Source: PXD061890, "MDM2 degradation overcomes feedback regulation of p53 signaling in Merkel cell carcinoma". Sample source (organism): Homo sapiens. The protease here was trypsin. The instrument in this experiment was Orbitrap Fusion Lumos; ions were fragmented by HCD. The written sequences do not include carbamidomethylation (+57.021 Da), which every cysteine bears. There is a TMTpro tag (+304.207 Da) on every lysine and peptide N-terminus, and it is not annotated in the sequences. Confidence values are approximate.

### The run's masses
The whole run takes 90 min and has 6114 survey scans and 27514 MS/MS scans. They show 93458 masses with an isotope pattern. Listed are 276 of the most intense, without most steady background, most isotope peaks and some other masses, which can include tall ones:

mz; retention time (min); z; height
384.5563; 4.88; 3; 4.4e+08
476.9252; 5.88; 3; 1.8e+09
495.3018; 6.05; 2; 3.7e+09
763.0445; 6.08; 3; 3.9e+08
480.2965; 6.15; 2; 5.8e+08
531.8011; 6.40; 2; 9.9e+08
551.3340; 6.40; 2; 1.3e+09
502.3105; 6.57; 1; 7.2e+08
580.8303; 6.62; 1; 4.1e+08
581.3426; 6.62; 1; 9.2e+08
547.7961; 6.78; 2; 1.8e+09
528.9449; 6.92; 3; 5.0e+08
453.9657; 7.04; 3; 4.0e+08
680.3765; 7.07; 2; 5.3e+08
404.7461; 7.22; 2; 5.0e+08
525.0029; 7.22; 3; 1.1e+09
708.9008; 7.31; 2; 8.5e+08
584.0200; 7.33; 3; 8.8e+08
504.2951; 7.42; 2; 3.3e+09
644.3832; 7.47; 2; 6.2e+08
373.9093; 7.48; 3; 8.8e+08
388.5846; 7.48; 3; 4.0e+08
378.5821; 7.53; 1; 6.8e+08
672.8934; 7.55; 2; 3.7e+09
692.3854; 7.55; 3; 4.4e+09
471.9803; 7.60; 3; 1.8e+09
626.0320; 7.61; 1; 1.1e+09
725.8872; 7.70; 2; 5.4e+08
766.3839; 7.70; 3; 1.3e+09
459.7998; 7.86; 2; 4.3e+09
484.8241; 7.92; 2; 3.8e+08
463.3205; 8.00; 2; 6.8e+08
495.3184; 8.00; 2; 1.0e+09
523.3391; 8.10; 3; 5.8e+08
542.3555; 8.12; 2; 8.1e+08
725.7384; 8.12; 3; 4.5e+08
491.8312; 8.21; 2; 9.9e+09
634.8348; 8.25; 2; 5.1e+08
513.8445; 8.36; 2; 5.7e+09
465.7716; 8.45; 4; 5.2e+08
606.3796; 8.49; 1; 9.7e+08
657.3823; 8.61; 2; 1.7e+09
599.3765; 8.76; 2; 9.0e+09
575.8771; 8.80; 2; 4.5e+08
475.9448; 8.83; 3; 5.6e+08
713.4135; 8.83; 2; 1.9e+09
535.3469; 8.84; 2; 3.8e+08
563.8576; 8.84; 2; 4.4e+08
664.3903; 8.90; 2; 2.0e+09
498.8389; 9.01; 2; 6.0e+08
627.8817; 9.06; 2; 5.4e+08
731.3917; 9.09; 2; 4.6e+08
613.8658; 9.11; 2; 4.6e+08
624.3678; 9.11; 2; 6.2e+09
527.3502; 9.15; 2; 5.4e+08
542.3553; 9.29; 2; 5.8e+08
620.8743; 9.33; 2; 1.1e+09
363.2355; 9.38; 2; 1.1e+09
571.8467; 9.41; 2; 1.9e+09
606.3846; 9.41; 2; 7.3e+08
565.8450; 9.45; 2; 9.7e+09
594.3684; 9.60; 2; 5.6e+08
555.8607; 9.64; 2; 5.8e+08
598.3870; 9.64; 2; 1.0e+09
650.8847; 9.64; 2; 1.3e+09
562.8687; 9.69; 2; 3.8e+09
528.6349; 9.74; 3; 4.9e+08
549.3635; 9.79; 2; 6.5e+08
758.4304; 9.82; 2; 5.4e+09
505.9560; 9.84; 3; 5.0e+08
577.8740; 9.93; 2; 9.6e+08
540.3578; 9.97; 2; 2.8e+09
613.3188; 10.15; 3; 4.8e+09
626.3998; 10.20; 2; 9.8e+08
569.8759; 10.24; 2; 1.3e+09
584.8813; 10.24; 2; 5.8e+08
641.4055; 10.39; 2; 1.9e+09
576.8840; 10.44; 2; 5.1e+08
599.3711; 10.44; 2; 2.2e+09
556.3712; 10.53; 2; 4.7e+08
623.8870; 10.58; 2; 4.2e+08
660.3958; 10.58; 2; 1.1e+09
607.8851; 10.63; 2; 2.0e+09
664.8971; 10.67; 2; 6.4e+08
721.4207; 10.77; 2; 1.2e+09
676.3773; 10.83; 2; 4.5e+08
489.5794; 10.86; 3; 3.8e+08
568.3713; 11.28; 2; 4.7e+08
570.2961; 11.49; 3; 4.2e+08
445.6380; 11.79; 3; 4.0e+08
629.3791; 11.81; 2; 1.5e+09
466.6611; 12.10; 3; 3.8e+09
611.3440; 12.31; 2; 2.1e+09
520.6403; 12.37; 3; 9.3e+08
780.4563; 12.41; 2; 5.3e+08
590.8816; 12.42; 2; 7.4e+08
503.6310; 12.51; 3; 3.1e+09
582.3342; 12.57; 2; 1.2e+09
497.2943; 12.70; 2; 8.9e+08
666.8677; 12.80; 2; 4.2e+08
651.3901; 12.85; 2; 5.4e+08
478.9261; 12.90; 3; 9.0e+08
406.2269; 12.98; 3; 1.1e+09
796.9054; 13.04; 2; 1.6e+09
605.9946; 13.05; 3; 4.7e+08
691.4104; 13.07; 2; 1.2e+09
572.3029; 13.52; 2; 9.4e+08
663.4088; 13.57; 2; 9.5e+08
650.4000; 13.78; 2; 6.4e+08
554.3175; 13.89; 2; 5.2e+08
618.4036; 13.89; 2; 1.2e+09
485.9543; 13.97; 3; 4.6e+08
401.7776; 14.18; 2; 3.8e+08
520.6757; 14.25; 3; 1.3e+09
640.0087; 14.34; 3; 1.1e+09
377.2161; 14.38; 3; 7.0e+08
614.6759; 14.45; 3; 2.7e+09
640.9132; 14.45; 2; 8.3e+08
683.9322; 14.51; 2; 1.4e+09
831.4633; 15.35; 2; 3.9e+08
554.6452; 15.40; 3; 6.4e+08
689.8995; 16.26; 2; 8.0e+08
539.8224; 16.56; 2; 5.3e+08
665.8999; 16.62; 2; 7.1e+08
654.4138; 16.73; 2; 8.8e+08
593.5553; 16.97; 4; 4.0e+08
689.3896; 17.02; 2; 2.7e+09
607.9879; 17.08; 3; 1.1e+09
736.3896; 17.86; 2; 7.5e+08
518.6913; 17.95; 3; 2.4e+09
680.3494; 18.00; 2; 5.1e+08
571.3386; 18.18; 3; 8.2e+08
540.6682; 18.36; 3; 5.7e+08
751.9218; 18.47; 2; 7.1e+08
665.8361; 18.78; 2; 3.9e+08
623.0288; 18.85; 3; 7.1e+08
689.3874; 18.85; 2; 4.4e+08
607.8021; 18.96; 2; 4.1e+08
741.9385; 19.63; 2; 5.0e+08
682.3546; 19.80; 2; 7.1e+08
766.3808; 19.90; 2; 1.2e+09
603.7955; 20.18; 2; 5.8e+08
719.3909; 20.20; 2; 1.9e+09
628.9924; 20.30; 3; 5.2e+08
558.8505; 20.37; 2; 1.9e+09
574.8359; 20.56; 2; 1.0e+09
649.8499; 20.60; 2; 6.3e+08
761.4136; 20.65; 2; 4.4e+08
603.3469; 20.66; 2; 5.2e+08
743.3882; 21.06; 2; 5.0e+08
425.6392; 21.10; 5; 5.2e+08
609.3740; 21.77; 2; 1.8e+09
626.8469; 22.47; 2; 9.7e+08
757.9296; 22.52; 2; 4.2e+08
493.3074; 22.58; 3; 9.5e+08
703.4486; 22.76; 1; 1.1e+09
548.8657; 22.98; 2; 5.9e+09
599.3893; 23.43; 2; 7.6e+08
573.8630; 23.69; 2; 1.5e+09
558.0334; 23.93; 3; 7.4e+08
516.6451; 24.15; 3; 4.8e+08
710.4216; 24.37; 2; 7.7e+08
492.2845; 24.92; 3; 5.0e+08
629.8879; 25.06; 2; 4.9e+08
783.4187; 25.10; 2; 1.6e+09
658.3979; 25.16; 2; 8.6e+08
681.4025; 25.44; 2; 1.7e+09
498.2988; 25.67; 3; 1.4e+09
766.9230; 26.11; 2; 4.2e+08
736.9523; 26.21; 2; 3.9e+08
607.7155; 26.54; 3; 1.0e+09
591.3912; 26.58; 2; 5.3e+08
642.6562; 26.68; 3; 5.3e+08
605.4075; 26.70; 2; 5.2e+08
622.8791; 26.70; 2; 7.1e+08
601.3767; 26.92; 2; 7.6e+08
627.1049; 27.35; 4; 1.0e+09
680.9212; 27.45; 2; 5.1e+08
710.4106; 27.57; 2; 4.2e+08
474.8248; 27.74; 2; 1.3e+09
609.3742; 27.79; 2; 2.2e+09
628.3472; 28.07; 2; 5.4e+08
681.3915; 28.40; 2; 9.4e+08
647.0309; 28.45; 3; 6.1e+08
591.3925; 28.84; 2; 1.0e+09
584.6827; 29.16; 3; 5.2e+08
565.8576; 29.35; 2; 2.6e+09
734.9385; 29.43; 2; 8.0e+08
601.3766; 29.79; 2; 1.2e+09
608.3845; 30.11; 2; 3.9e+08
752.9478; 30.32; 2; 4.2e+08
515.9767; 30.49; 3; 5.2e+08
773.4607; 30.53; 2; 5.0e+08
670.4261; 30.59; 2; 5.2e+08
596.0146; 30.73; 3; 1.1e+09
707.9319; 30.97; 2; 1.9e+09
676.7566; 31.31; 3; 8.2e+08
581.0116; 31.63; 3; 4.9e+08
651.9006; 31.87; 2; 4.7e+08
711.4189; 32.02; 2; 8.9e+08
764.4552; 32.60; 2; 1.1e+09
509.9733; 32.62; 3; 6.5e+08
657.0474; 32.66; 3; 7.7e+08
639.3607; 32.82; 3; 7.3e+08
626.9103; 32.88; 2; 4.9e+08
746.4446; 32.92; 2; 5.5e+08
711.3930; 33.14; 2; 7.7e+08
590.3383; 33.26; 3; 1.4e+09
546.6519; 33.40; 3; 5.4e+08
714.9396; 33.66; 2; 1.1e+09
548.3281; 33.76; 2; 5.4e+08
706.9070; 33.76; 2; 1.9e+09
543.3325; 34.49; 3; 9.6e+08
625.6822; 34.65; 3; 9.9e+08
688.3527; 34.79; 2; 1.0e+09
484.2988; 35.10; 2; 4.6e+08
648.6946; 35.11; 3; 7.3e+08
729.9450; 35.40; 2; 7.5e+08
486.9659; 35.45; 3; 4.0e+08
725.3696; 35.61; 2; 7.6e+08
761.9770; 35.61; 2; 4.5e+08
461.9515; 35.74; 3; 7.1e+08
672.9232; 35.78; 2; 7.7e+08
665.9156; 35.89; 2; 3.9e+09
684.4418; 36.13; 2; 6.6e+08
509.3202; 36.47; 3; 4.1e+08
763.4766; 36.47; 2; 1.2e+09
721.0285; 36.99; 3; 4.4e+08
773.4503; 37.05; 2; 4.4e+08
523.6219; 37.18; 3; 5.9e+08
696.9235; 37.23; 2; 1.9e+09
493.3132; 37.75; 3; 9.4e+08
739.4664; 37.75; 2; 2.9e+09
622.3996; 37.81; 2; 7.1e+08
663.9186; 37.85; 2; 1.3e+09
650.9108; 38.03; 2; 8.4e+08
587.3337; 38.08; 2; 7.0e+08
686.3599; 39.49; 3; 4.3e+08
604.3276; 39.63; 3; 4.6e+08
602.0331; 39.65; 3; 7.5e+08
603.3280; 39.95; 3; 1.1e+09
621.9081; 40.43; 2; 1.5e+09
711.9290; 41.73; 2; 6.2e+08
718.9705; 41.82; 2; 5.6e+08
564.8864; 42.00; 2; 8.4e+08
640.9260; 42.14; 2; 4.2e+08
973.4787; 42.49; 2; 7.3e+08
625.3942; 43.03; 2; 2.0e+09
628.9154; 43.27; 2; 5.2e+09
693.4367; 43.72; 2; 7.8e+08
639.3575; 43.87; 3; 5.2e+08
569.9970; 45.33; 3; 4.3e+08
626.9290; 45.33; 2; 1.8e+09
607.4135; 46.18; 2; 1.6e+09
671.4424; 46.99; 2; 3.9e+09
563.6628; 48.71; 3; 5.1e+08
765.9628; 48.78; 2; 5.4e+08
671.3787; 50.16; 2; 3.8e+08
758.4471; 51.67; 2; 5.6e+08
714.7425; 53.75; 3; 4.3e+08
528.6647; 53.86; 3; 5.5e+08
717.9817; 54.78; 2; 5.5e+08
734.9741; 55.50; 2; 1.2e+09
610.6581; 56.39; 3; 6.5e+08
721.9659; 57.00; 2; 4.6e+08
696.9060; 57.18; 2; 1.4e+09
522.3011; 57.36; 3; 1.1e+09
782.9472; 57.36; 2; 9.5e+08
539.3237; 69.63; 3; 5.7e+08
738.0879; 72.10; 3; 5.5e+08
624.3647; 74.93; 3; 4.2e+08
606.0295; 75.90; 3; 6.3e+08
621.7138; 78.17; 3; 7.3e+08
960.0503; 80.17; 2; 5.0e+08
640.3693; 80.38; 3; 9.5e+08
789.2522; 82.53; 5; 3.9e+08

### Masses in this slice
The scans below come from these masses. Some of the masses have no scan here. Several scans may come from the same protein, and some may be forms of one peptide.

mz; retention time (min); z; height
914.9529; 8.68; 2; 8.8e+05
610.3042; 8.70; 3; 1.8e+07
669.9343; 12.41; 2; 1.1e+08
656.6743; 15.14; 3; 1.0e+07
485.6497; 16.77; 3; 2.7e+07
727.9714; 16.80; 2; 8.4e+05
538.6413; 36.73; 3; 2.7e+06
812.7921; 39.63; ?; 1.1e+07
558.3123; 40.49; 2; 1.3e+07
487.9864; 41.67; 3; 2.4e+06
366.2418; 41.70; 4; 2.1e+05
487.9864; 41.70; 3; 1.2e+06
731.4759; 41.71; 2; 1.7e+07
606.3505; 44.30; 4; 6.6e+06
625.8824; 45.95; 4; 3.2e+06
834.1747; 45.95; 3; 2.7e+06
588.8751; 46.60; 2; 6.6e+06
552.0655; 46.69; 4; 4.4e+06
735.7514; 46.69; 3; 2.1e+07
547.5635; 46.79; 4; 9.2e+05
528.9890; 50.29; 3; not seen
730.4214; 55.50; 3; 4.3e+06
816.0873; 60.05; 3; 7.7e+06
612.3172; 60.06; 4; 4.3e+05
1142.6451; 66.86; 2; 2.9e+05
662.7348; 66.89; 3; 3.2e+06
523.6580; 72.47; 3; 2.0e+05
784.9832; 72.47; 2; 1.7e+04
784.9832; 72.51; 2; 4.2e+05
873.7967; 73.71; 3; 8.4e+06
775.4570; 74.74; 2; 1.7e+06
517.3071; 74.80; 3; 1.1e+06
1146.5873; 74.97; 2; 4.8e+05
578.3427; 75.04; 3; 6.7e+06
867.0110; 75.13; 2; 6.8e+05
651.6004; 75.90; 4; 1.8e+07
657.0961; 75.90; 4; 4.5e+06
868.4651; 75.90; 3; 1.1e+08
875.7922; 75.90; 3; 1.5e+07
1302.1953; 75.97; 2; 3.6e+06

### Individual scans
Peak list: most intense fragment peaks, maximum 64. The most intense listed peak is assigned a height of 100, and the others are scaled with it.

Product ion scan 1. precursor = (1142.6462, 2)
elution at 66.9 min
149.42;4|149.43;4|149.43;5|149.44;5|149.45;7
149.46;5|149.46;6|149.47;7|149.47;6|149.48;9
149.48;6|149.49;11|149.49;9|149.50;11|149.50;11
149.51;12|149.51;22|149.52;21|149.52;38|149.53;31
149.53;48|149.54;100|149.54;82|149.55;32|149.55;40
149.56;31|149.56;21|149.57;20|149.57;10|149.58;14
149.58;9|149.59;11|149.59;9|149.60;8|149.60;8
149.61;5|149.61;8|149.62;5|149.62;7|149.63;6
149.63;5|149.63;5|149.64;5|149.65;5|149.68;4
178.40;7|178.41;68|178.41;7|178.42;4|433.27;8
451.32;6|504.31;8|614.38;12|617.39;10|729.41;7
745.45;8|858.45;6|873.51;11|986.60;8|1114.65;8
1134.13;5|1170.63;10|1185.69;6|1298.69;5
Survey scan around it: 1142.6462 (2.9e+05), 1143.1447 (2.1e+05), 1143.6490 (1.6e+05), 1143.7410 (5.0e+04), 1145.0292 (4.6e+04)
Proposed peptides:
1. QALQQLQAQLEDYK 90%
Peak identities:
ion	m/z
y1	451.32
y2	614.38
y3	729.41
y4	858.45
y7	1170.63
y8	1298.69
b1	433.27
b2	504.31
b3	617.39
b4	745.45
b5	873.51
b6	986.60
b7	1114.65
b8	1185.69
precursor-NH3++	1134.13

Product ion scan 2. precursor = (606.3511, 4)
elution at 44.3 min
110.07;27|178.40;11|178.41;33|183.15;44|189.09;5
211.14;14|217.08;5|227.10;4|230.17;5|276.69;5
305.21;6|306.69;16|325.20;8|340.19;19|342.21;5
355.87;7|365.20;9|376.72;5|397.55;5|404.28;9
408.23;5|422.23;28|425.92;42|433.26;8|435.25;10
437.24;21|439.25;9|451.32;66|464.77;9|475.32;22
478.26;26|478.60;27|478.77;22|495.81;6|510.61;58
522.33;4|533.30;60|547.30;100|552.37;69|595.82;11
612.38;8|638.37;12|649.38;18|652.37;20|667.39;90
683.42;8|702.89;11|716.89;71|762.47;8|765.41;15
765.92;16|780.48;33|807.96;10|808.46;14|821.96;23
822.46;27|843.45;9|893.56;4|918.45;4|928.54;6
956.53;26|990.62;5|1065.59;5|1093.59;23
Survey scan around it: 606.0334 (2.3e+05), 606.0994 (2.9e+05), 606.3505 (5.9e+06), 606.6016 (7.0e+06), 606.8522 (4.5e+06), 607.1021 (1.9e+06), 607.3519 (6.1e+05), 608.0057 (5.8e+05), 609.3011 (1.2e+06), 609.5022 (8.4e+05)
Proposed peptides:
1. VAHACLHPLEPLLDTK 99%
Peak identities:
ion	m/z
y1	451.32
y2	552.37
y2++	276.69
y3	667.39
y4	780.48
y5	893.56
y6	990.62
y6++	495.81
b1	404.28
b2	475.32
b3	612.38
b3++	306.69
b4	683.42
b4++	342.21
b5	843.45
b5++	422.23
b6	956.53
b6++	478.77
b7	1093.59
b7++	547.30
b7+++	365.20
b8++	595.82
b8+++	397.55
b9++	652.37
b9+++	435.25
b10++	716.89
b10+++	478.26
b11++	765.41
b11+++	510.61
b12++	821.96
y3-H2O	649.38
y3-H2O++	325.20
y4-H2O	762.47
a6	928.54
a7	1065.59
int. PL-CO	183.15
int. DT-CO	189.09
int. PL	211.14
int. DT	217.08
int. EP	227.10
int. PLE	340.19
int. PLEP	437.24
int. PLLD	439.25
immonium H	110.07
cleaved tag	305.21
b10+++ isotope	478.60
b11++ isotope	765.92
b12++ isotope	822.46

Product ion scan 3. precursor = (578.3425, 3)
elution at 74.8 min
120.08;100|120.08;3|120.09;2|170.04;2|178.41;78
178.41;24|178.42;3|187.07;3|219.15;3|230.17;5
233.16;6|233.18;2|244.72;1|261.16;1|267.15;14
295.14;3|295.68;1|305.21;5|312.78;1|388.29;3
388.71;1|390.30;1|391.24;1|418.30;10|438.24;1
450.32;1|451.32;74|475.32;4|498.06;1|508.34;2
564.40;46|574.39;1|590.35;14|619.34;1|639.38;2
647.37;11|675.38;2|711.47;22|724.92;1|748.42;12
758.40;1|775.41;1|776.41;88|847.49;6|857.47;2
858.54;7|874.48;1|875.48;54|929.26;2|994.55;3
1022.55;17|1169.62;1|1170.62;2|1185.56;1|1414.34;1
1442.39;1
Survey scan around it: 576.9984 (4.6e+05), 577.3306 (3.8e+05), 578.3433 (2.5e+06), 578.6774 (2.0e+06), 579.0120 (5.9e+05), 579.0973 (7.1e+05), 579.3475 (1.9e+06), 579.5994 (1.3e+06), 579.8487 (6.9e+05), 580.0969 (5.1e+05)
Proposed peptides:
1. LGDGEVFFLK 99%
Peak identities:
ion	m/z
y1	451.32
y2	564.40
y3	711.47
y4	858.54
b1	418.30
b2	475.32
b3	590.35
b4	647.37
b5	776.41
b6	875.48
b7	1022.55
b8	1169.62
b5-H2O	758.40
b6-H2O	857.47
a1	390.30
a5	748.42
a6	847.49
a7	994.55
int. GE	187.07
int. FL-CO	233.16
int. FL	261.16
int. FF-CO	267.15
int. FF	295.14
immonium F	120.08
cleaved tag	305.21

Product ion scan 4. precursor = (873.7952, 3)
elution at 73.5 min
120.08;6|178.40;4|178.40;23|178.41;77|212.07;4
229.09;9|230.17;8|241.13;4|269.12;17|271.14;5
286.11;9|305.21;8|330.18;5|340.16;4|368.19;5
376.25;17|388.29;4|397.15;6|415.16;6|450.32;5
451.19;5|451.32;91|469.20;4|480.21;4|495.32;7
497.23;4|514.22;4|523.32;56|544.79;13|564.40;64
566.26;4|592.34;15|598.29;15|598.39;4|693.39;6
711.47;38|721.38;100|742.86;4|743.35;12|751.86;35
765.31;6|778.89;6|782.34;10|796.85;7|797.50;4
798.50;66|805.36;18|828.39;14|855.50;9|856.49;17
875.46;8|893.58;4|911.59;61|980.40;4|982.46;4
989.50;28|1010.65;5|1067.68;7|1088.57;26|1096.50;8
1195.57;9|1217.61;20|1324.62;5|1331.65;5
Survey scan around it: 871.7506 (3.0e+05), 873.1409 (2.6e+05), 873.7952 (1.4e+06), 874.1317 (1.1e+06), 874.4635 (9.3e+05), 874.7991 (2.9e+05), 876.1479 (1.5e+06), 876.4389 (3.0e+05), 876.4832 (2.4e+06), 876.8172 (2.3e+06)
Proposed peptides: no reliable match

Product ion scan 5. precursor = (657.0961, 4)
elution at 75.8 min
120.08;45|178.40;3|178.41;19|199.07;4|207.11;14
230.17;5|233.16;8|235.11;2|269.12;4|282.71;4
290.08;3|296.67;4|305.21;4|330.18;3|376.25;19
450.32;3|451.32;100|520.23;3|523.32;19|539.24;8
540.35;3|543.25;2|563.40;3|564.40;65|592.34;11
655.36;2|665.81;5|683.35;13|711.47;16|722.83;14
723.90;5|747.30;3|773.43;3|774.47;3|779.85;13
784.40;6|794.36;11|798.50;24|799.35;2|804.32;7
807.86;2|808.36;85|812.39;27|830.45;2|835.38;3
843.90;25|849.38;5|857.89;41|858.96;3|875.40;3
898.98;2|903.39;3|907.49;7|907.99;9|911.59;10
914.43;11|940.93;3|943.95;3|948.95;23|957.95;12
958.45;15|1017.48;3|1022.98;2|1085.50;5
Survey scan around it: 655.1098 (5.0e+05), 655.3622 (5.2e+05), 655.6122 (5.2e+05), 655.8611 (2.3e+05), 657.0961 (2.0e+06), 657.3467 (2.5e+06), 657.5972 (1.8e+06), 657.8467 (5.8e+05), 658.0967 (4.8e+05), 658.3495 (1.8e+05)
Proposed peptides:
1. AFCEPGNVENNGVLSFIK with a sodium ion in place of a proton (+21.982 Da); the site is not settled 90%
Peak identities:
ion	m/z
y1	451.32
y2	564.40
y2++	282.71
y3	711.47
y4	798.50
y5	911.59
y10++	723.90
y11++	773.43
y12++	830.45
y13++	858.96
y14++	907.49
b1	376.25
b2	523.32
b3	683.35
b4	812.39
y14-NH3++	898.98
a3	655.36
a4	784.40
int. SF-CO	207.11
int. SF	235.11
int. PGN	269.12
int. CE	290.08
immonium F	120.08
cleaved tag	305.21
y14++ isotope	907.99

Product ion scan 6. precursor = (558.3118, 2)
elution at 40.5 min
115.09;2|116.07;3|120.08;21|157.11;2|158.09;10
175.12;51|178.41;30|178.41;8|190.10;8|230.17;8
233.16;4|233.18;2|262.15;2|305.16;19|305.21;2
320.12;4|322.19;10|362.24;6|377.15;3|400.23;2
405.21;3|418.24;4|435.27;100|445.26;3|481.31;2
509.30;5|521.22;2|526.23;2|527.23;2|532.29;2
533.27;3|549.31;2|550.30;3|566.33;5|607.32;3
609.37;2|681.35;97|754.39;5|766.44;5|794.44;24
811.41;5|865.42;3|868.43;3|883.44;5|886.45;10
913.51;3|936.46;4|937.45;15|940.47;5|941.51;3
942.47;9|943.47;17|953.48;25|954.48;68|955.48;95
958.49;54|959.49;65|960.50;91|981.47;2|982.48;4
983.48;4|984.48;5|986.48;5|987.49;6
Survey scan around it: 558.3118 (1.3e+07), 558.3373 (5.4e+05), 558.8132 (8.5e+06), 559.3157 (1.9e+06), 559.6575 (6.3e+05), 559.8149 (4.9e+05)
Proposed peptides:
1. GFGDIFR 99%
Peak identities:
ion	m/z
y1	175.12
y2	322.19
y3	435.27
y4	550.30
y5	607.32
y6	754.39
b1	362.24
b2	509.30
b3	566.33
b4	681.35
b5	794.44
b6	941.51
y1-H2O	157.11
y1-NH3	158.09
y2-NH3	305.16
y3-NH3	418.24
y4-H2O	532.29
y4-NH3	533.27
a2	481.31
a5	766.44
a6	913.51
precursor-H2O++	549.31
int. FGD	320.12
immonium F	120.08
cleaved tag	305.21

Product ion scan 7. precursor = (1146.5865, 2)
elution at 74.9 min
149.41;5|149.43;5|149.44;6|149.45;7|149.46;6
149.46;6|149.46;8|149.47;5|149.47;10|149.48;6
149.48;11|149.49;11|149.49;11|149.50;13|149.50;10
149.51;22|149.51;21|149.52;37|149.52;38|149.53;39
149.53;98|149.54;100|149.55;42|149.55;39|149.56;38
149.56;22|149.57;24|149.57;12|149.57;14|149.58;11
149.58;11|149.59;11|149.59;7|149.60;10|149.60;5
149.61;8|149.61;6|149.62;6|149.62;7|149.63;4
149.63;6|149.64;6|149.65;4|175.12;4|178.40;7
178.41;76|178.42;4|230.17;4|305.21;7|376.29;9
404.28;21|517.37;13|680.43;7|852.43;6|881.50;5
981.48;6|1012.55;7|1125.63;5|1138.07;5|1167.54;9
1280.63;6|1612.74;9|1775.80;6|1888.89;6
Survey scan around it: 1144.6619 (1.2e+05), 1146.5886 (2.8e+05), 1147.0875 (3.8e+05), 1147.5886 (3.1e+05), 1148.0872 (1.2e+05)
Proposed peptides:
1. VLYSNMLGEENTYLWR 90%
Peak identities:
ion	m/z
y1	175.12
y6	852.43
y7	981.48
y9	1167.54
y10	1280.63
y13	1612.74
y14	1775.80
y15	1888.89
b1	404.28
b2	517.37
b3	680.43
b5	881.50
b6	1012.55
b7	1125.63
a1	376.29
precursor-NH3++	1138.07
cleaved tag	305.21

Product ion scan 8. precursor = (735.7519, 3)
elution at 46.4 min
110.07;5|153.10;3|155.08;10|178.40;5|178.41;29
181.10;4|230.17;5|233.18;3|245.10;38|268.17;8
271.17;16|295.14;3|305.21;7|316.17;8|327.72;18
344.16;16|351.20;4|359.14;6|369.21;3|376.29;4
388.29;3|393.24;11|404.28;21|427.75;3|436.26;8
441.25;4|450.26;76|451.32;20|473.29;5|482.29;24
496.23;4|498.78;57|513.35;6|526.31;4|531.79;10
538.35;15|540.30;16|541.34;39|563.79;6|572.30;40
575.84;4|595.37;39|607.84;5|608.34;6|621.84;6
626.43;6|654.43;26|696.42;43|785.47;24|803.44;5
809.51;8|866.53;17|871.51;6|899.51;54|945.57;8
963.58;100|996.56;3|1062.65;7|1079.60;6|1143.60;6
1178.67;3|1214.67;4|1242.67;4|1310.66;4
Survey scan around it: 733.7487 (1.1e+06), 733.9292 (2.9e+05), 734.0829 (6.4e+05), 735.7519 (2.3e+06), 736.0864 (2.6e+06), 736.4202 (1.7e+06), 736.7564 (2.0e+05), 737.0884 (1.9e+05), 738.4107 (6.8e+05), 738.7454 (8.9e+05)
Proposed peptides:
1. VHLMNPM(ox)VPGLTGSK 99%
Peak identities:
ion	m/z
y1	451.32
y2	538.35
y3	595.37
y4	696.42
y5	809.51
y6	866.53
y7	963.58
y7++	482.29
y8	1062.65
b1	404.28
b2	541.34
b2++	271.17
b3	654.43
b3++	327.72
b4	785.47
b4++	393.24
b5	899.51
b5++	450.26
b6	996.56
b6++	498.78
b7	1143.60
b7++	572.30
b8	1242.67
b8++	621.84
y7-H2O	945.57
y7-H2O++	473.29
b5-H2O++	441.25
b7-CH4SO	1079.60
b7-NH3++	563.79
b8-CH4SO	1178.67
a1	376.29
a2	513.35
a3	626.43
a5	871.51
a8	1214.67
int. PG	155.08
int. PM(ox)	245.10
int. PGL	268.17
int. PM(ox)V	344.16
int. NPM(ox)	359.14
int. PGLT	369.21
int. HLMN	496.23
immonium H	110.07
cleaved tag	305.21

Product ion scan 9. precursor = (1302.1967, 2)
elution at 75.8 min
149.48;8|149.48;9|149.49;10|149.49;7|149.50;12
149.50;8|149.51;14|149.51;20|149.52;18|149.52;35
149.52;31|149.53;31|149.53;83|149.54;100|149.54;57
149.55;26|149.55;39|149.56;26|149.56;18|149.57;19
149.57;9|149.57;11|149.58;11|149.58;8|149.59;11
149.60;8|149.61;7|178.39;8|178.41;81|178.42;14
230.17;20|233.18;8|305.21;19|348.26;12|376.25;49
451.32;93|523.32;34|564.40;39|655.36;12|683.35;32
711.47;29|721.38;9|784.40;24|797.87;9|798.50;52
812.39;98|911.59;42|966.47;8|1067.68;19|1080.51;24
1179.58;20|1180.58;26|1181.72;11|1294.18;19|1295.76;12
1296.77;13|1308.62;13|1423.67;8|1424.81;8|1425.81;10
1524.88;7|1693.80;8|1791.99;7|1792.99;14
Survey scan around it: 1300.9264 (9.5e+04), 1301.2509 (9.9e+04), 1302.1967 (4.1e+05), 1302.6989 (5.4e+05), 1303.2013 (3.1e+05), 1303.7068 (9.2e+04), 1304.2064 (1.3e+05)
Against scan 5, the neutral mass is about 21.98 Da lighter. The peaks in common include scan 5's b2, b3, b4, y1, y2, y3, y4 and y5.
Proposed peptides:
1. AFCEPGNVENNGVLSFIK 99%
Peak identities:
ion	m/z
y1	451.32
y2	564.40
y3	711.47
y4	798.50
y5	911.59
y7	1067.68
y8	1181.72
y9	1295.76
y10	1424.81
y14	1791.99
b1	376.25
b2	523.32
b3	683.35
b4	812.39
b6	966.47
b7	1080.51
b8	1179.58
b9	1308.62
a1	348.26
a3	655.36
a4	784.40
cleaved tag	305.21
b8 isotope	1180.58
y9 isotope	1296.77
y10 isotope	1425.81
y14 isotope	1792.99

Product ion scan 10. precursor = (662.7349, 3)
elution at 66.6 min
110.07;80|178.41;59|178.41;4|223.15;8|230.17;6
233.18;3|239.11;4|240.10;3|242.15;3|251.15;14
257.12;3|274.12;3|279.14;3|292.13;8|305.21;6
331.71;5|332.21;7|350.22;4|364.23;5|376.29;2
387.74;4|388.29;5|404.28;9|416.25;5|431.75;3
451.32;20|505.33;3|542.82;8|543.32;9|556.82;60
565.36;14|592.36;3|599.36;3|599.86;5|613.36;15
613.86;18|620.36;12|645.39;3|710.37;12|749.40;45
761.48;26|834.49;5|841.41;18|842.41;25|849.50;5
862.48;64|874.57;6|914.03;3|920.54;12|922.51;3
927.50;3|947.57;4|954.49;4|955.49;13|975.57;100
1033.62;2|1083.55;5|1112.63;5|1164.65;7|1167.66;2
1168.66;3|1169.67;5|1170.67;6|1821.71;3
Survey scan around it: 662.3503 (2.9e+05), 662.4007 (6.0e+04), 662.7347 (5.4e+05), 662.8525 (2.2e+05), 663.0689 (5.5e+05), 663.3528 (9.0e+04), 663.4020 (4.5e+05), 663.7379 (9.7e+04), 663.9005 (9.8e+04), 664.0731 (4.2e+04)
Proposed peptides:
1. VTDEILHLVPNK 99%
Peak identities:
ion	m/z
y1	451.32
y2	565.36
y3++	331.71
y4	761.48
y5	874.57
b1	404.28
b2	505.33
b3	620.36
b4	749.40
b5	862.48
b6	975.57
b7	1112.63
b7++	556.82
b8++	613.36
y3-NH3	645.39
a1	376.29
a3	592.36
a5	834.49
a6	947.57
int. LH-CO	223.15
int. LH	251.15
int. HLV	350.22
int. ILH	364.23
immonium H	110.07
cleaved tag	305.21
b8++ isotope	613.86

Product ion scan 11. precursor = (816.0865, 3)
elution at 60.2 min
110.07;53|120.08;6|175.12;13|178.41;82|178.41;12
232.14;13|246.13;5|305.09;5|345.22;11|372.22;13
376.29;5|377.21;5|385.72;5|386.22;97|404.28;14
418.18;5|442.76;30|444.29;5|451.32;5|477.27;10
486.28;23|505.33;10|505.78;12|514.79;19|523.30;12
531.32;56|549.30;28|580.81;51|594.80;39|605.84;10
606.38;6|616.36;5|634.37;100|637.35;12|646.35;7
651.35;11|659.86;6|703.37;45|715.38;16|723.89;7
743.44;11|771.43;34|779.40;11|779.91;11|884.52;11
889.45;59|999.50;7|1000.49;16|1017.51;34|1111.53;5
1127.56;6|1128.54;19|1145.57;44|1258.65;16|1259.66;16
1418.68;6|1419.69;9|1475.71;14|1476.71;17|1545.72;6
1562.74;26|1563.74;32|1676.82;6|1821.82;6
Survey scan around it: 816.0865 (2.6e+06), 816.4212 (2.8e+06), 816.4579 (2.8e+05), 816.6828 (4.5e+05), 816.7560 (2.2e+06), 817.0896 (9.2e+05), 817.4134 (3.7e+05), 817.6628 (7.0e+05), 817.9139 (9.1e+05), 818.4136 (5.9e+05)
Proposed peptides:
1. VTEHLSGCIQQWGDSVLGR 99%
Peak identities:
ion	m/z
y1	175.12
y2	232.14
y3	345.22
y4	444.29
y5	531.32
y6	646.35
y7	703.37
y8	889.45
y9	1017.51
y10	1145.57
y11	1258.65
y12	1418.68
y13	1475.71
y14	1562.74
b1	404.28
b2	505.33
b3	634.37
b4	771.43
b4++	386.22
b5	884.52
b5++	442.76
b6++	486.28
b7++	514.79
b8++	594.80
b9++	651.35
b10++	715.38
b11++	779.40
y9-H2O	999.50
y9-NH3	1000.49
y10-H2O	1127.56
y10-NH3	1128.54
y14-NH3	1545.72
b3-H2O	616.36
b4-H2O++	377.21
b6-H2O++	477.27
b7-H2O++	505.78
a1	376.29
a3	606.38
a4	743.44
int. SGC	305.09
int. LSGC	418.18
immonium H	110.07
b11++ isotope	779.91
y11 isotope	1259.66
y12 isotope	1419.69
y13 isotope	1476.71
y14 isotope	1563.74

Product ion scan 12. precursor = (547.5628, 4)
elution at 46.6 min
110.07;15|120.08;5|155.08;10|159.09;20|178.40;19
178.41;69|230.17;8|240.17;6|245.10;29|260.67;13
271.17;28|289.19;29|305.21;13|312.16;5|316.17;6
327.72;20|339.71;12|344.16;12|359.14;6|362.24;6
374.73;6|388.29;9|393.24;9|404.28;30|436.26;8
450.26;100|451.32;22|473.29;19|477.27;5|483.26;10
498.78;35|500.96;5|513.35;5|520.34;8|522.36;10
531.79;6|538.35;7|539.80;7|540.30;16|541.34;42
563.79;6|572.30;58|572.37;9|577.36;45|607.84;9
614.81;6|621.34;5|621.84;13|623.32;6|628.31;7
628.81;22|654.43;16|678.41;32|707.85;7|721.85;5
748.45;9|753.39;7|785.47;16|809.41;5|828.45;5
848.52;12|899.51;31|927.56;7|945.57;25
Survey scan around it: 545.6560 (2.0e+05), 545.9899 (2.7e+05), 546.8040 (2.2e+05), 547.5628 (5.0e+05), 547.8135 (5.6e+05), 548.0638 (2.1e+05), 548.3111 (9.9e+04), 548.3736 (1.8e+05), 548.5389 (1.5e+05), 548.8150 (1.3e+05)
Against scan 8, this peptide measures about 18.01 Da lighter. Recurring here: scan 8's b4, b4++, b5, b5++, b6++, b7++, b8++ and y1. Shifted by that mass: that scan's y2 to 520.34, y3 to 577.36, y4 to 678.41, y6 to 848.52, y7 to 945.57.
Proposed peptides:
1. VHLMNPM(ox)VPGLTGS(-h2o)K 85%
2. another sequence or form 15%
Peak identities:
ion	m/z
y1	451.32
y2	520.34
y2++	260.67
y3	577.36
y3++	289.19
y4	678.41
y4++	339.71
y6	848.52
y7	945.57
y7++	473.29
b1	404.28
b2	541.34
b2++	271.17
b3	654.43
b3++	327.72
b4	785.47
b4++	393.24
b5	899.51
b5++	450.26
b6++	498.78
b7++	572.30
b8++	621.84
y7-H2O	927.56
b7-NH3++	563.79
a2	513.35
int. PG	155.08
int. PM(ox)	245.10
int. PM(ox)V	344.16
int. NPM(ox)	359.14
immonium H	110.07
cleaved tag	305.21

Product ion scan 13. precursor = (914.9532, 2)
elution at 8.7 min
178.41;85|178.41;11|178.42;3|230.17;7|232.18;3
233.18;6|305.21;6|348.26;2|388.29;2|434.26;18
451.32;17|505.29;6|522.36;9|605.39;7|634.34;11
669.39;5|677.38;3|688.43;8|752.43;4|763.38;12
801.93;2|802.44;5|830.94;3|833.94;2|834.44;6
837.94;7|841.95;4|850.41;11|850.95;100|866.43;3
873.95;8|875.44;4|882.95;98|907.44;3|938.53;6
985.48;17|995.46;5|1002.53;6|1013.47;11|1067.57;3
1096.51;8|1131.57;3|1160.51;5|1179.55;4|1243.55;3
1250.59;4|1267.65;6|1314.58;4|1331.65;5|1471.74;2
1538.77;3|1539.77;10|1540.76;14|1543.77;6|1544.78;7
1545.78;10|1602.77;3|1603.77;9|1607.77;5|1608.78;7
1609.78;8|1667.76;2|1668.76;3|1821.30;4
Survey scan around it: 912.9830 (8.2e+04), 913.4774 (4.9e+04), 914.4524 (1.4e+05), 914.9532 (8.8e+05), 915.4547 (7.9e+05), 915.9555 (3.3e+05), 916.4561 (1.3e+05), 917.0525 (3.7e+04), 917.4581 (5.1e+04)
Proposed peptides:
1. EAEESYM(ox)M(ox)AK 99%
Peak identities:
ion	m/z
y1	451.32
y2	522.36
y3	669.39
b1	434.26
b2	505.29
b3	634.34
b4	763.38
b5	850.41
b6	1013.47
b7	1160.51
y3-CH4SO	605.39
y4-CH4SO	752.43
y6-CH4SO	1002.53
y7-CH4SO	1131.57
y9-CH4SO	1331.65
b6-H2O	995.46
b7-CH4SO	1096.51
b8-CH4SO	1243.55
b9-CH4SO	1314.58
a6	985.48
precursor-CH4SO++	882.95
cleaved tag	305.21

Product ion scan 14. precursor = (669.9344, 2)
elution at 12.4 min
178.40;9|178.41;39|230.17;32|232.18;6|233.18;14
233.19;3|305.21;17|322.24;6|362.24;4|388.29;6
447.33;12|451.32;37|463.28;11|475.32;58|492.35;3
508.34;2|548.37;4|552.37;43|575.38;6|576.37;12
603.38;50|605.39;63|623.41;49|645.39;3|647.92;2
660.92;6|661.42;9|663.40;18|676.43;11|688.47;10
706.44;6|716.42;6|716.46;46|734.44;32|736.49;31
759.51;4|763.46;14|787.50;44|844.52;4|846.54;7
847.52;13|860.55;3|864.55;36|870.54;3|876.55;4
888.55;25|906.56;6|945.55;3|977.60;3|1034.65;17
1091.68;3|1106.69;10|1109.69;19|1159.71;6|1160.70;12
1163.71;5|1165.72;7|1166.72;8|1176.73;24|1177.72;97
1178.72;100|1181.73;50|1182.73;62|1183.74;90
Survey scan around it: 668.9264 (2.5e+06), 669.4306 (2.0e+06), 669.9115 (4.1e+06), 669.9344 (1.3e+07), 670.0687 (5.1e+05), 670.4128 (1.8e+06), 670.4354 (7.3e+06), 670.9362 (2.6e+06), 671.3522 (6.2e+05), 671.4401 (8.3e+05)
Proposed peptides:
1. NLAIATK 45%
2. NLIAATK 15%
3. another sequence or form 40%
Two adjacent residues could be the other way round.
Peak identities under the best match:
ion	m/z
y1	451.32
y2	552.37
y3	623.41
y4	736.49
b3	603.38
b4	716.46
b5	787.50
b6	888.55
y3-H2O	605.39
b6-H2O	870.54
a3	575.38
a4	688.47
a5	759.51
a6	860.55
precursor-H2O++	660.92
precursor-NH3++	661.42
cleaved tag	305.21

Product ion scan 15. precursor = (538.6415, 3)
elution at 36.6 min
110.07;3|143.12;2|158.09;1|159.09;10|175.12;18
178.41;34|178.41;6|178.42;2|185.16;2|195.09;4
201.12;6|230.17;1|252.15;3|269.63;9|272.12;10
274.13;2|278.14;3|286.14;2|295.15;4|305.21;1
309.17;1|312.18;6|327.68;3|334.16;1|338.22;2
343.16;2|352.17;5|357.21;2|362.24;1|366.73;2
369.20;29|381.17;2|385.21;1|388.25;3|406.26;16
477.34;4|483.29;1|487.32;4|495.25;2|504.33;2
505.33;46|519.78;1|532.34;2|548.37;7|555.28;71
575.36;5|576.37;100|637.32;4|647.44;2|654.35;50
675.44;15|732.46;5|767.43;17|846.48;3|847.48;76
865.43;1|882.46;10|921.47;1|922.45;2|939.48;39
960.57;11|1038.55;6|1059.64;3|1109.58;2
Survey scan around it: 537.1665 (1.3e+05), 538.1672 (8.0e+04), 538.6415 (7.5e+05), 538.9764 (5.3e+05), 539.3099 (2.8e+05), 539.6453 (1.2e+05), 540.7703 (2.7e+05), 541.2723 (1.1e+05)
Proposed peptides:
1. TVAVGDIVWGHR 99%
Peak identities:
ion	m/z
y1	175.12
y2	312.18
y3	369.20
y4	555.28
y4++	278.14
y5	654.35
y5++	327.68
y6	767.43
y7	882.46
y8	939.48
y9	1038.55
y9++	519.78
y10	1109.58
b1	406.26
b2	505.33
b3	576.37
b4	675.44
b5	732.46
b6	847.48
b7	960.57
b8	1059.64
y1-NH3	158.09
y2-NH3	295.15
y3-NH3	352.17
y4-NH3++	269.63
y5-NH3	637.32
y7-NH3	865.43
y8-H2O	921.47
y8-NH3	922.45
b2-H2O	487.32
a2	477.34
a3	548.37
a4	647.44
int. GH	195.09
int. VGD	272.12
int. GDI	286.14
int. AVGD	343.16
int. WGH	381.17
int. VGDI	385.21
immonium H	110.07
immonium W	159.09
cleaved tag	305.21

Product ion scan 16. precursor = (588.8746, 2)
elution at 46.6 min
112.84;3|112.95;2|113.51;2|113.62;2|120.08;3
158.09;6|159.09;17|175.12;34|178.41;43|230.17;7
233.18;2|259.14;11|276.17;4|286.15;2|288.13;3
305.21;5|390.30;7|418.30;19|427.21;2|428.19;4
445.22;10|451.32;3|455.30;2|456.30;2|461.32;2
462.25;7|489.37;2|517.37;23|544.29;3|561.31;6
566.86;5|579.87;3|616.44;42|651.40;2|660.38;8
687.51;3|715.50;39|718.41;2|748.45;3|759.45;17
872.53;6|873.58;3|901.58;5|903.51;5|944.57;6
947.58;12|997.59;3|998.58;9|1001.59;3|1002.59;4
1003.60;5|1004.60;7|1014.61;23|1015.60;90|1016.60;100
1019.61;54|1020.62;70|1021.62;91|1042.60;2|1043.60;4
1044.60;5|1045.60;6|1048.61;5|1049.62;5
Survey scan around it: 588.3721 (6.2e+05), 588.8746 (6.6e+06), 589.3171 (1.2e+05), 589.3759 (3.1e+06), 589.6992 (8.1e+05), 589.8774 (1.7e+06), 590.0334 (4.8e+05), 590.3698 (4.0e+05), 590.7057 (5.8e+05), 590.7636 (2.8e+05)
Proposed peptides:
1. LVVVWTR 99%
Peak identities:
ion	m/z
y1	175.12
y2	276.17
y3	462.25
y4	561.31
y5	660.38
y6	759.45
b1	418.30
b2	517.37
b3	616.44
b4	715.50
b5	901.58
y1-NH3	158.09
y2-NH3	259.14
y3-NH3	445.22
y4-NH3	544.29
a1	390.30
a2	489.37
a4	687.51
a5	873.58
precursor-H2O++	579.87
immonium W	159.09
cleaved tag	305.21

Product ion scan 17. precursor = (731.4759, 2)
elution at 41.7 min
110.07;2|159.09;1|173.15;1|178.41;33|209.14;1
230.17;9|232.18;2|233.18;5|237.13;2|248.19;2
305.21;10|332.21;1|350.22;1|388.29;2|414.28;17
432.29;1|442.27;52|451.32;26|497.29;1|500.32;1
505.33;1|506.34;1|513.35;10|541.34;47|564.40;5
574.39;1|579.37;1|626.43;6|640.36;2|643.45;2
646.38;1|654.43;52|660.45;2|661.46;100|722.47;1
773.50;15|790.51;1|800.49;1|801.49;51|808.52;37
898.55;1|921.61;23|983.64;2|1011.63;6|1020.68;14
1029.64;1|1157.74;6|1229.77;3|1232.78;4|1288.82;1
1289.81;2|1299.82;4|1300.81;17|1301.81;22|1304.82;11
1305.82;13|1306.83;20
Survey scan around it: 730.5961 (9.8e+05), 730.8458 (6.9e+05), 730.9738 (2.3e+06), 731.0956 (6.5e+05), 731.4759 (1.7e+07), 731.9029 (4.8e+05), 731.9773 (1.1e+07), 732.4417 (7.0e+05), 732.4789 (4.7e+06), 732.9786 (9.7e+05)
Proposed peptides:
1. HVLFPLK 99%
Peak identities:
ion	m/z
y1	451.32
y2	564.40
y3	661.46
y4	808.52
y5	921.61
y6	1020.68
b1	442.27
b2	541.34
b3	654.43
b4	801.49
b5	898.55
b6	1011.63
y3-H2O	643.45
y4-H2O	790.51
a1	414.28
a2	513.35
a3	626.43
a4	773.50
a6	983.64
precursor-H2O++	722.47
immonium H	110.07
cleaved tag	305.21

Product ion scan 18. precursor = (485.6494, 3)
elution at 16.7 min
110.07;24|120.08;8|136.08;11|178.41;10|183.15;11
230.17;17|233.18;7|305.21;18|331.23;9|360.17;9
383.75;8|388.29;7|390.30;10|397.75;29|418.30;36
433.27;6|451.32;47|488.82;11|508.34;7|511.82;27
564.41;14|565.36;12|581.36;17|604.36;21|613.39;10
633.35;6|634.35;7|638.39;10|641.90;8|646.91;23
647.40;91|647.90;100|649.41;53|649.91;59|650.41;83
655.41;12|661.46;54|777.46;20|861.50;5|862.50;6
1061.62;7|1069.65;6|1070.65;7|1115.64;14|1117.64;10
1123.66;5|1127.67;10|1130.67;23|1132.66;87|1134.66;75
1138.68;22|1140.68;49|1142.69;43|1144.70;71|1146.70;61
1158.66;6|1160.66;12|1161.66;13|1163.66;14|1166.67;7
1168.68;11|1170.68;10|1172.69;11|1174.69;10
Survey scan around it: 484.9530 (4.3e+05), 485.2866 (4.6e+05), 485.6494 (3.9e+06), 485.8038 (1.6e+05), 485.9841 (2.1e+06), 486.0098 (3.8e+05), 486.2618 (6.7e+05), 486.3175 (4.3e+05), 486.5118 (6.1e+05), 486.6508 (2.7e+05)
Proposed peptides:
1. LYGRPIK 99%
Peak identities:
ion	m/z
y1	451.32
y2	564.41
y3	661.46
y3++	331.23
b1	418.30
b2	581.36
b3	638.39
b4++	397.75
b4-NH3	777.46
a1	390.30
immonium Y	136.08
cleaved tag	305.21

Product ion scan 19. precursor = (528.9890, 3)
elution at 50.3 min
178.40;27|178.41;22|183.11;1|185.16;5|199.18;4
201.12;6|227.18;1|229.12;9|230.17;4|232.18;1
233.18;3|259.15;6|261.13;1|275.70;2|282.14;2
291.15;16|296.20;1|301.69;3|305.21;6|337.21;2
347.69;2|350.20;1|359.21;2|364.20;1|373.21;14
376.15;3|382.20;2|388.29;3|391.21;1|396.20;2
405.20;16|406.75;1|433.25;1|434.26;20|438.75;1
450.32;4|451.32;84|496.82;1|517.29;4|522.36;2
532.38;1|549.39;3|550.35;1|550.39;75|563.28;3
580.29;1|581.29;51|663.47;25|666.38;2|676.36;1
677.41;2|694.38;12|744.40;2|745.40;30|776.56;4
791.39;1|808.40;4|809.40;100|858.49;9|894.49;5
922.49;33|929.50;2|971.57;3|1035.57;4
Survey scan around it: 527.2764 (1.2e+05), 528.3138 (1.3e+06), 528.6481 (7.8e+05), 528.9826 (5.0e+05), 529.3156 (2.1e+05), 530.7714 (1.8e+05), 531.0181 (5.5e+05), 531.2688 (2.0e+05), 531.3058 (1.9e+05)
Proposed peptides:
1. EM(ox)LDILVK 99%
Peak identities:
ion	m/z
y1	451.32
y2	550.39
y2++	275.70
y3	663.47
y4	776.56
b1	434.26
b2	581.29
b3	694.38
b4	809.40
b5	922.49
b6	1035.57
y2-H2O	532.38
b2-CH4SO	517.29
b2-H2O	563.28
b3-H2O	676.36
b4-CH4SO	745.40
b4-H2O	791.39
b5-CH4SO	858.49
b6-CH4SO	971.57
a3	666.38
a5	894.49
int. IL-CO	199.18
int. LD-CO	201.12
int. IL	227.18
int. LD	229.12
int. M(ox)L	261.13
int. M(ox)LD	376.15
cleaved tag	305.21

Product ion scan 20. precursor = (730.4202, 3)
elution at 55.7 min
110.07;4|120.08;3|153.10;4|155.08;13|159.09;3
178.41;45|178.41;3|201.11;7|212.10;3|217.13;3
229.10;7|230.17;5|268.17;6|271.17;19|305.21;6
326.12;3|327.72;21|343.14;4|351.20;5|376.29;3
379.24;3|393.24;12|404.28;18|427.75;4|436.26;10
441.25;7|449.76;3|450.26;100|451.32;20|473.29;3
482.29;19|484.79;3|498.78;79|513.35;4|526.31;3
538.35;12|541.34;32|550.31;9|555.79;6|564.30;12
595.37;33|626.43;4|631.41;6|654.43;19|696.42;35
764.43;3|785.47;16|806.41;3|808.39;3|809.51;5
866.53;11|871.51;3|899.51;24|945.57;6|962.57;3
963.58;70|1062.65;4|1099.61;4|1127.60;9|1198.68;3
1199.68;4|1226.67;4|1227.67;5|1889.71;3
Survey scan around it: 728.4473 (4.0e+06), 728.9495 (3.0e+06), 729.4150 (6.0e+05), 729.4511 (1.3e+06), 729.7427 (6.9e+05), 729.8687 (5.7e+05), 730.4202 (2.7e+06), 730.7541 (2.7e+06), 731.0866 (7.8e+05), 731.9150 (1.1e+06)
Relative to scan 8, the neutral mass is about 16.00 Da lighter. The peaks in common include scan 8's y2, y3, y4, y5, y6, y7, y7++ and y8. Shifted by that mass, divided by the ion's charge: scan 8's b7 to 1127.60, b7++ to 564.30, b8 to 1226.67.
Proposed peptides:
1. VHLMNPMVPGLTGSK 99%
Peak identities:
ion	m/z
y1	451.32
y2	538.35
y3	595.37
y4	696.42
y5	809.51
y6	866.53
y7	963.58
y7++	482.29
y8	1062.65
y13+++	550.31
b1	404.28
b2	541.34
b2++	271.17
b3	654.43
b3++	327.72
b4	785.47
b4++	393.24
b5	899.51
b5++	450.26
b6++	498.78
b7	1127.60
b7++	564.30
b8	1226.67
y7-H2O	945.57
y7-H2O++	473.29
b5-H2O++	441.25
b7-NH3++	555.79
a1	376.29
a2	513.35
a3	626.43
a5	871.51
a7	1099.61
a8	1198.68
int. PG	155.08
int. PM-CO	201.11
int. NP	212.10
int. PM	229.10
int. PGL	268.17
int. MNP	343.14
immonium H	110.07
cleaved tag	305.21
a8 isotope	1199.68
b8 isotope	1227.67

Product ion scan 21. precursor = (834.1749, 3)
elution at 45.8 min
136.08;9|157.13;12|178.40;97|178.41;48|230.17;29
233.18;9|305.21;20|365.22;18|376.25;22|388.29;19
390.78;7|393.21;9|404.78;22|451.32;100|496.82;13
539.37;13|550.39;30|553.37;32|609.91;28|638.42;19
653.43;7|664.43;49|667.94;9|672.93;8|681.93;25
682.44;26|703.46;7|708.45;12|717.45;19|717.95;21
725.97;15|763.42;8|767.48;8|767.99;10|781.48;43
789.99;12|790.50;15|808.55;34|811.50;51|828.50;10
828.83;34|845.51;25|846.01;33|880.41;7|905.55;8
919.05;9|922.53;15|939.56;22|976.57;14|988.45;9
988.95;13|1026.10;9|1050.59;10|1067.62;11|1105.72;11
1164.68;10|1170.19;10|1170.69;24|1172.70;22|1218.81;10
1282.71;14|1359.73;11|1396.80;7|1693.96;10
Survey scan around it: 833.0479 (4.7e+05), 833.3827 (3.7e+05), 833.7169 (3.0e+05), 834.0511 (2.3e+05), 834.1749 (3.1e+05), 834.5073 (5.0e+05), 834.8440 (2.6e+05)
Proposed peptides:
1. AKPSLLGSAQQFNVK 99%
Peak identities:
ion	m/z
y1	451.32
y2	550.39
y3	664.43
y4	811.50
y5	939.56
y6	1067.62
y9	1282.71
b1	376.25
b2	808.55
b2++	404.78
b4++	496.82
b5	1105.72
b5++	553.37
b6	1218.81
b6++	609.91
b7++	638.42
b8++	681.93
b9++	717.45
b10++	781.48
b11++	845.51
b12++	919.05
y5-NH3	922.53
y6-NH3	1050.59
b8-H2O++	672.93
b9-H2O++	708.45
precursor-NH3+++	828.50
cleaved tag	305.21
b8++ isotope	682.44
b9++ isotope	717.95
b11++ isotope	846.01

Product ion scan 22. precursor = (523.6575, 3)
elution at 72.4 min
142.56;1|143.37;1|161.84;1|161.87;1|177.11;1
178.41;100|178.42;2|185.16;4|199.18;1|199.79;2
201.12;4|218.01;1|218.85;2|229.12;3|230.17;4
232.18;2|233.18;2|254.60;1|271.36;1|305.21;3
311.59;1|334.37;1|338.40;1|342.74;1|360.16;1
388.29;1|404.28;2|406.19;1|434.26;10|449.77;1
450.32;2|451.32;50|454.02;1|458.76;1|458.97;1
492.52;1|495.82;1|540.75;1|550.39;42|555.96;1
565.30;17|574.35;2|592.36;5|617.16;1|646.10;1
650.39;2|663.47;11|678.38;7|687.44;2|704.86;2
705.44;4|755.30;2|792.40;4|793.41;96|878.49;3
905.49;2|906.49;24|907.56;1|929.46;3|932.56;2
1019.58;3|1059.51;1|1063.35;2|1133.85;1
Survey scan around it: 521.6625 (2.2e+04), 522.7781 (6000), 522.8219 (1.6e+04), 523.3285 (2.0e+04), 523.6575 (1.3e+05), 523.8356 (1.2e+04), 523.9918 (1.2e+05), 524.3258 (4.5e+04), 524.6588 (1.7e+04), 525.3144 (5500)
Relative to scan 19, this peptide measures about 15.99 Da lighter. Recurring here: scan 19's b1, y1, y2 and y3. Moved by the same mass: scan 19's b2 to 565.30, b3 to 678.38, b4 to 793.41, b5 to 906.49, b6 to 1019.58.
Proposed peptides:
1. EMLDILVK 99%
Peak identities:
ion	m/z
y1	451.32
y2	550.39
y3	663.47
b1	434.26
b2	565.30
b3	678.38
b4	793.41
b5	906.49
b6	1019.58
a3	650.39
a5	878.49
int. LD-CO	201.12
int. LD	229.12
int. MLD	360.16
cleaved tag	305.21

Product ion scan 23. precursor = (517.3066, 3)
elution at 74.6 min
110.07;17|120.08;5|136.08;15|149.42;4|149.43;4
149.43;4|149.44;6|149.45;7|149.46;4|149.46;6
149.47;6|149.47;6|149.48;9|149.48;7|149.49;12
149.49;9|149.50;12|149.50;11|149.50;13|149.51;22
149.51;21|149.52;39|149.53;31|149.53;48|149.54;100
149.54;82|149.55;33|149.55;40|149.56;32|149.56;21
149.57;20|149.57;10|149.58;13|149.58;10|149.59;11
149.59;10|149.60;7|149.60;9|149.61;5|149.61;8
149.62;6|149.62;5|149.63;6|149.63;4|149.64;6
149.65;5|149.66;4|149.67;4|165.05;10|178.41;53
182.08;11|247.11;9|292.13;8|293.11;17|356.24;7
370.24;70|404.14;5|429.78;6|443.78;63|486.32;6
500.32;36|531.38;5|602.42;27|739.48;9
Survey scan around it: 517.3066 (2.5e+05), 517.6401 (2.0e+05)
Proposed peptides:
1. IIAHFLIQQY 98%
Peak identities:
ion	m/z
y1	182.08
b2	531.38
b3	602.42
b4	739.48
b4++	370.24
b5++	443.78
b6++	500.32
y2-H2O	292.13
y2-NH3	293.11
immonium H	110.07
immonium F	120.08
immonium Y	136.08

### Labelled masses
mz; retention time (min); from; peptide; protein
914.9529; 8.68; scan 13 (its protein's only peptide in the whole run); EAEESYM(ox)M(ox)AK; TMTC3 (rests on one peptide)
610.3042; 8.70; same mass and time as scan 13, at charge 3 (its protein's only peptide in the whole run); EAEESYM(ox)M(ox)AK; TMTC3 (rests on one peptide)
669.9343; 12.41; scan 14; NLAIATK (only a guess); -
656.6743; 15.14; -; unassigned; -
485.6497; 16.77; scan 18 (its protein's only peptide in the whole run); LYGRPIK; RBM7 (rests on one peptide)
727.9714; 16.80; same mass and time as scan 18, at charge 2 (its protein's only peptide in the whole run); LYGRPIK; RBM7 (rests on one peptide)
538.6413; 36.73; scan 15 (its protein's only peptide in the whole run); TVAVGDIVWGHR; PWWP2B (rests on one peptide)
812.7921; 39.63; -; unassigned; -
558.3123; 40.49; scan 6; GFGDIFR; RECQL
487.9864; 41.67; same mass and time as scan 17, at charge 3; HVLFPLK; YARS1
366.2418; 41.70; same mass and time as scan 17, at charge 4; HVLFPLK; YARS1
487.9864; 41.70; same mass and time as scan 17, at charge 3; HVLFPLK; YARS1
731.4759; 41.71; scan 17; HVLFPLK; YARS1
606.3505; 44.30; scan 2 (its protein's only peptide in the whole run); VAHACLHPLEPLLDTK; CCNT2 (rests on one peptide)
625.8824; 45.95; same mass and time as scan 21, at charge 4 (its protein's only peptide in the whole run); AKPSLLGSAQQFNVK; SYT13 (rests on one peptide)
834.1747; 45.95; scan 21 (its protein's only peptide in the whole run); AKPSLLGSAQQFNVK; SYT13 (rests on one peptide)
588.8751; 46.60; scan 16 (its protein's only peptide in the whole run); LVVVWTR; EHBP1 (or a close relative) (rests on one peptide)
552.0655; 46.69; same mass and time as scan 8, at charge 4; VHLMNPM(ox)VPGLTGSK; YARS1
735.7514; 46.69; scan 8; VHLMNPM(ox)VPGLTGSK; YARS1
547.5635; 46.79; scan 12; VHLMNPM(ox)VPGLTGS(-h2o)K; YARS1
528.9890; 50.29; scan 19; EM(ox)LDILVK; ARHGAP10
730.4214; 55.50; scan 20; VHLMNPMVPGLTGSK; YARS1
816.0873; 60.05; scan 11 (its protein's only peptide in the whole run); VTEHLSGCIQQWGDSVLGR; INTS1 (rests on one peptide)
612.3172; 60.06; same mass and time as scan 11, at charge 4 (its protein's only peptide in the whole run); VTEHLSGCIQQWGDSVLGR; INTS1 (rests on one peptide)
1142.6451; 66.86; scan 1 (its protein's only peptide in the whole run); QALQQLQAQLEDYK; CGN (rests on one peptide)
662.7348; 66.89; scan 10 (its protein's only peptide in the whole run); VTDEILHLVPNK; PAPOLG (rests on one peptide)
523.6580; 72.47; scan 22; EMLDILVK; ARHGAP10
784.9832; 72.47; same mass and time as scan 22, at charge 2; EMLDILVK; ARHGAP10
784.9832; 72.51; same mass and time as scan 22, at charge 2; EMLDILVK; ARHGAP10
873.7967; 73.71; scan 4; unassigned; -
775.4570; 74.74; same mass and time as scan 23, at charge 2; IIAHFLIQQY; RECQL
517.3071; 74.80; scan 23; IIAHFLIQQY; RECQL
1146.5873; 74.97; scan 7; VLYSNMLGEENTYLWR; SLC25A3
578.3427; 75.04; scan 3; LGDGEVFFLK; ARHGAP10
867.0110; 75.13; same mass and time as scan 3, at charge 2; LGDGEVFFLK; ARHGAP10
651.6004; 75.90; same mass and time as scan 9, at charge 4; AFCEPGNVENNGVLSFIK; YARS1
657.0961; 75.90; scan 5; AFCEPGNVENNGVLSFIK with a sodium ion in place of a proton (+21.982 Da); the site is not settled; YARS1
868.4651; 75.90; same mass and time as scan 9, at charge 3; AFCEPGNVENNGVLSFIK; YARS1
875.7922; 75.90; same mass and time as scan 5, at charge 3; AFCEPGNVENNGVLSFIK, carrying a sodium ion in place of a proton (+21.982 Da) at an undetermined site; YARS1
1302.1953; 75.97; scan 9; AFCEPGNVENNGVLSFIK; YARS1

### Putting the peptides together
- Scans 3, 19 and 22: 2 peptides of Rho GTPase-activating protein 10 (ARHGAP10, A1A4S6). These scans cover residues 313-322 and 508-515 of its 786 residues.
- Scans 5, 8, 9, 12, 17 and 20: 3 peptides of Tyrosine--tRNA ligase, cytoplasmic (YARS1, P54577). These scans cover residues 208-222 and 248-272 of its 528 residues.
- Scans 6 and 23: 2 peptides of ATP-dependent DNA helicase Q1 (RECQL, P46063). These scans cover residues 419-425 and 545-554 of its 649 residues.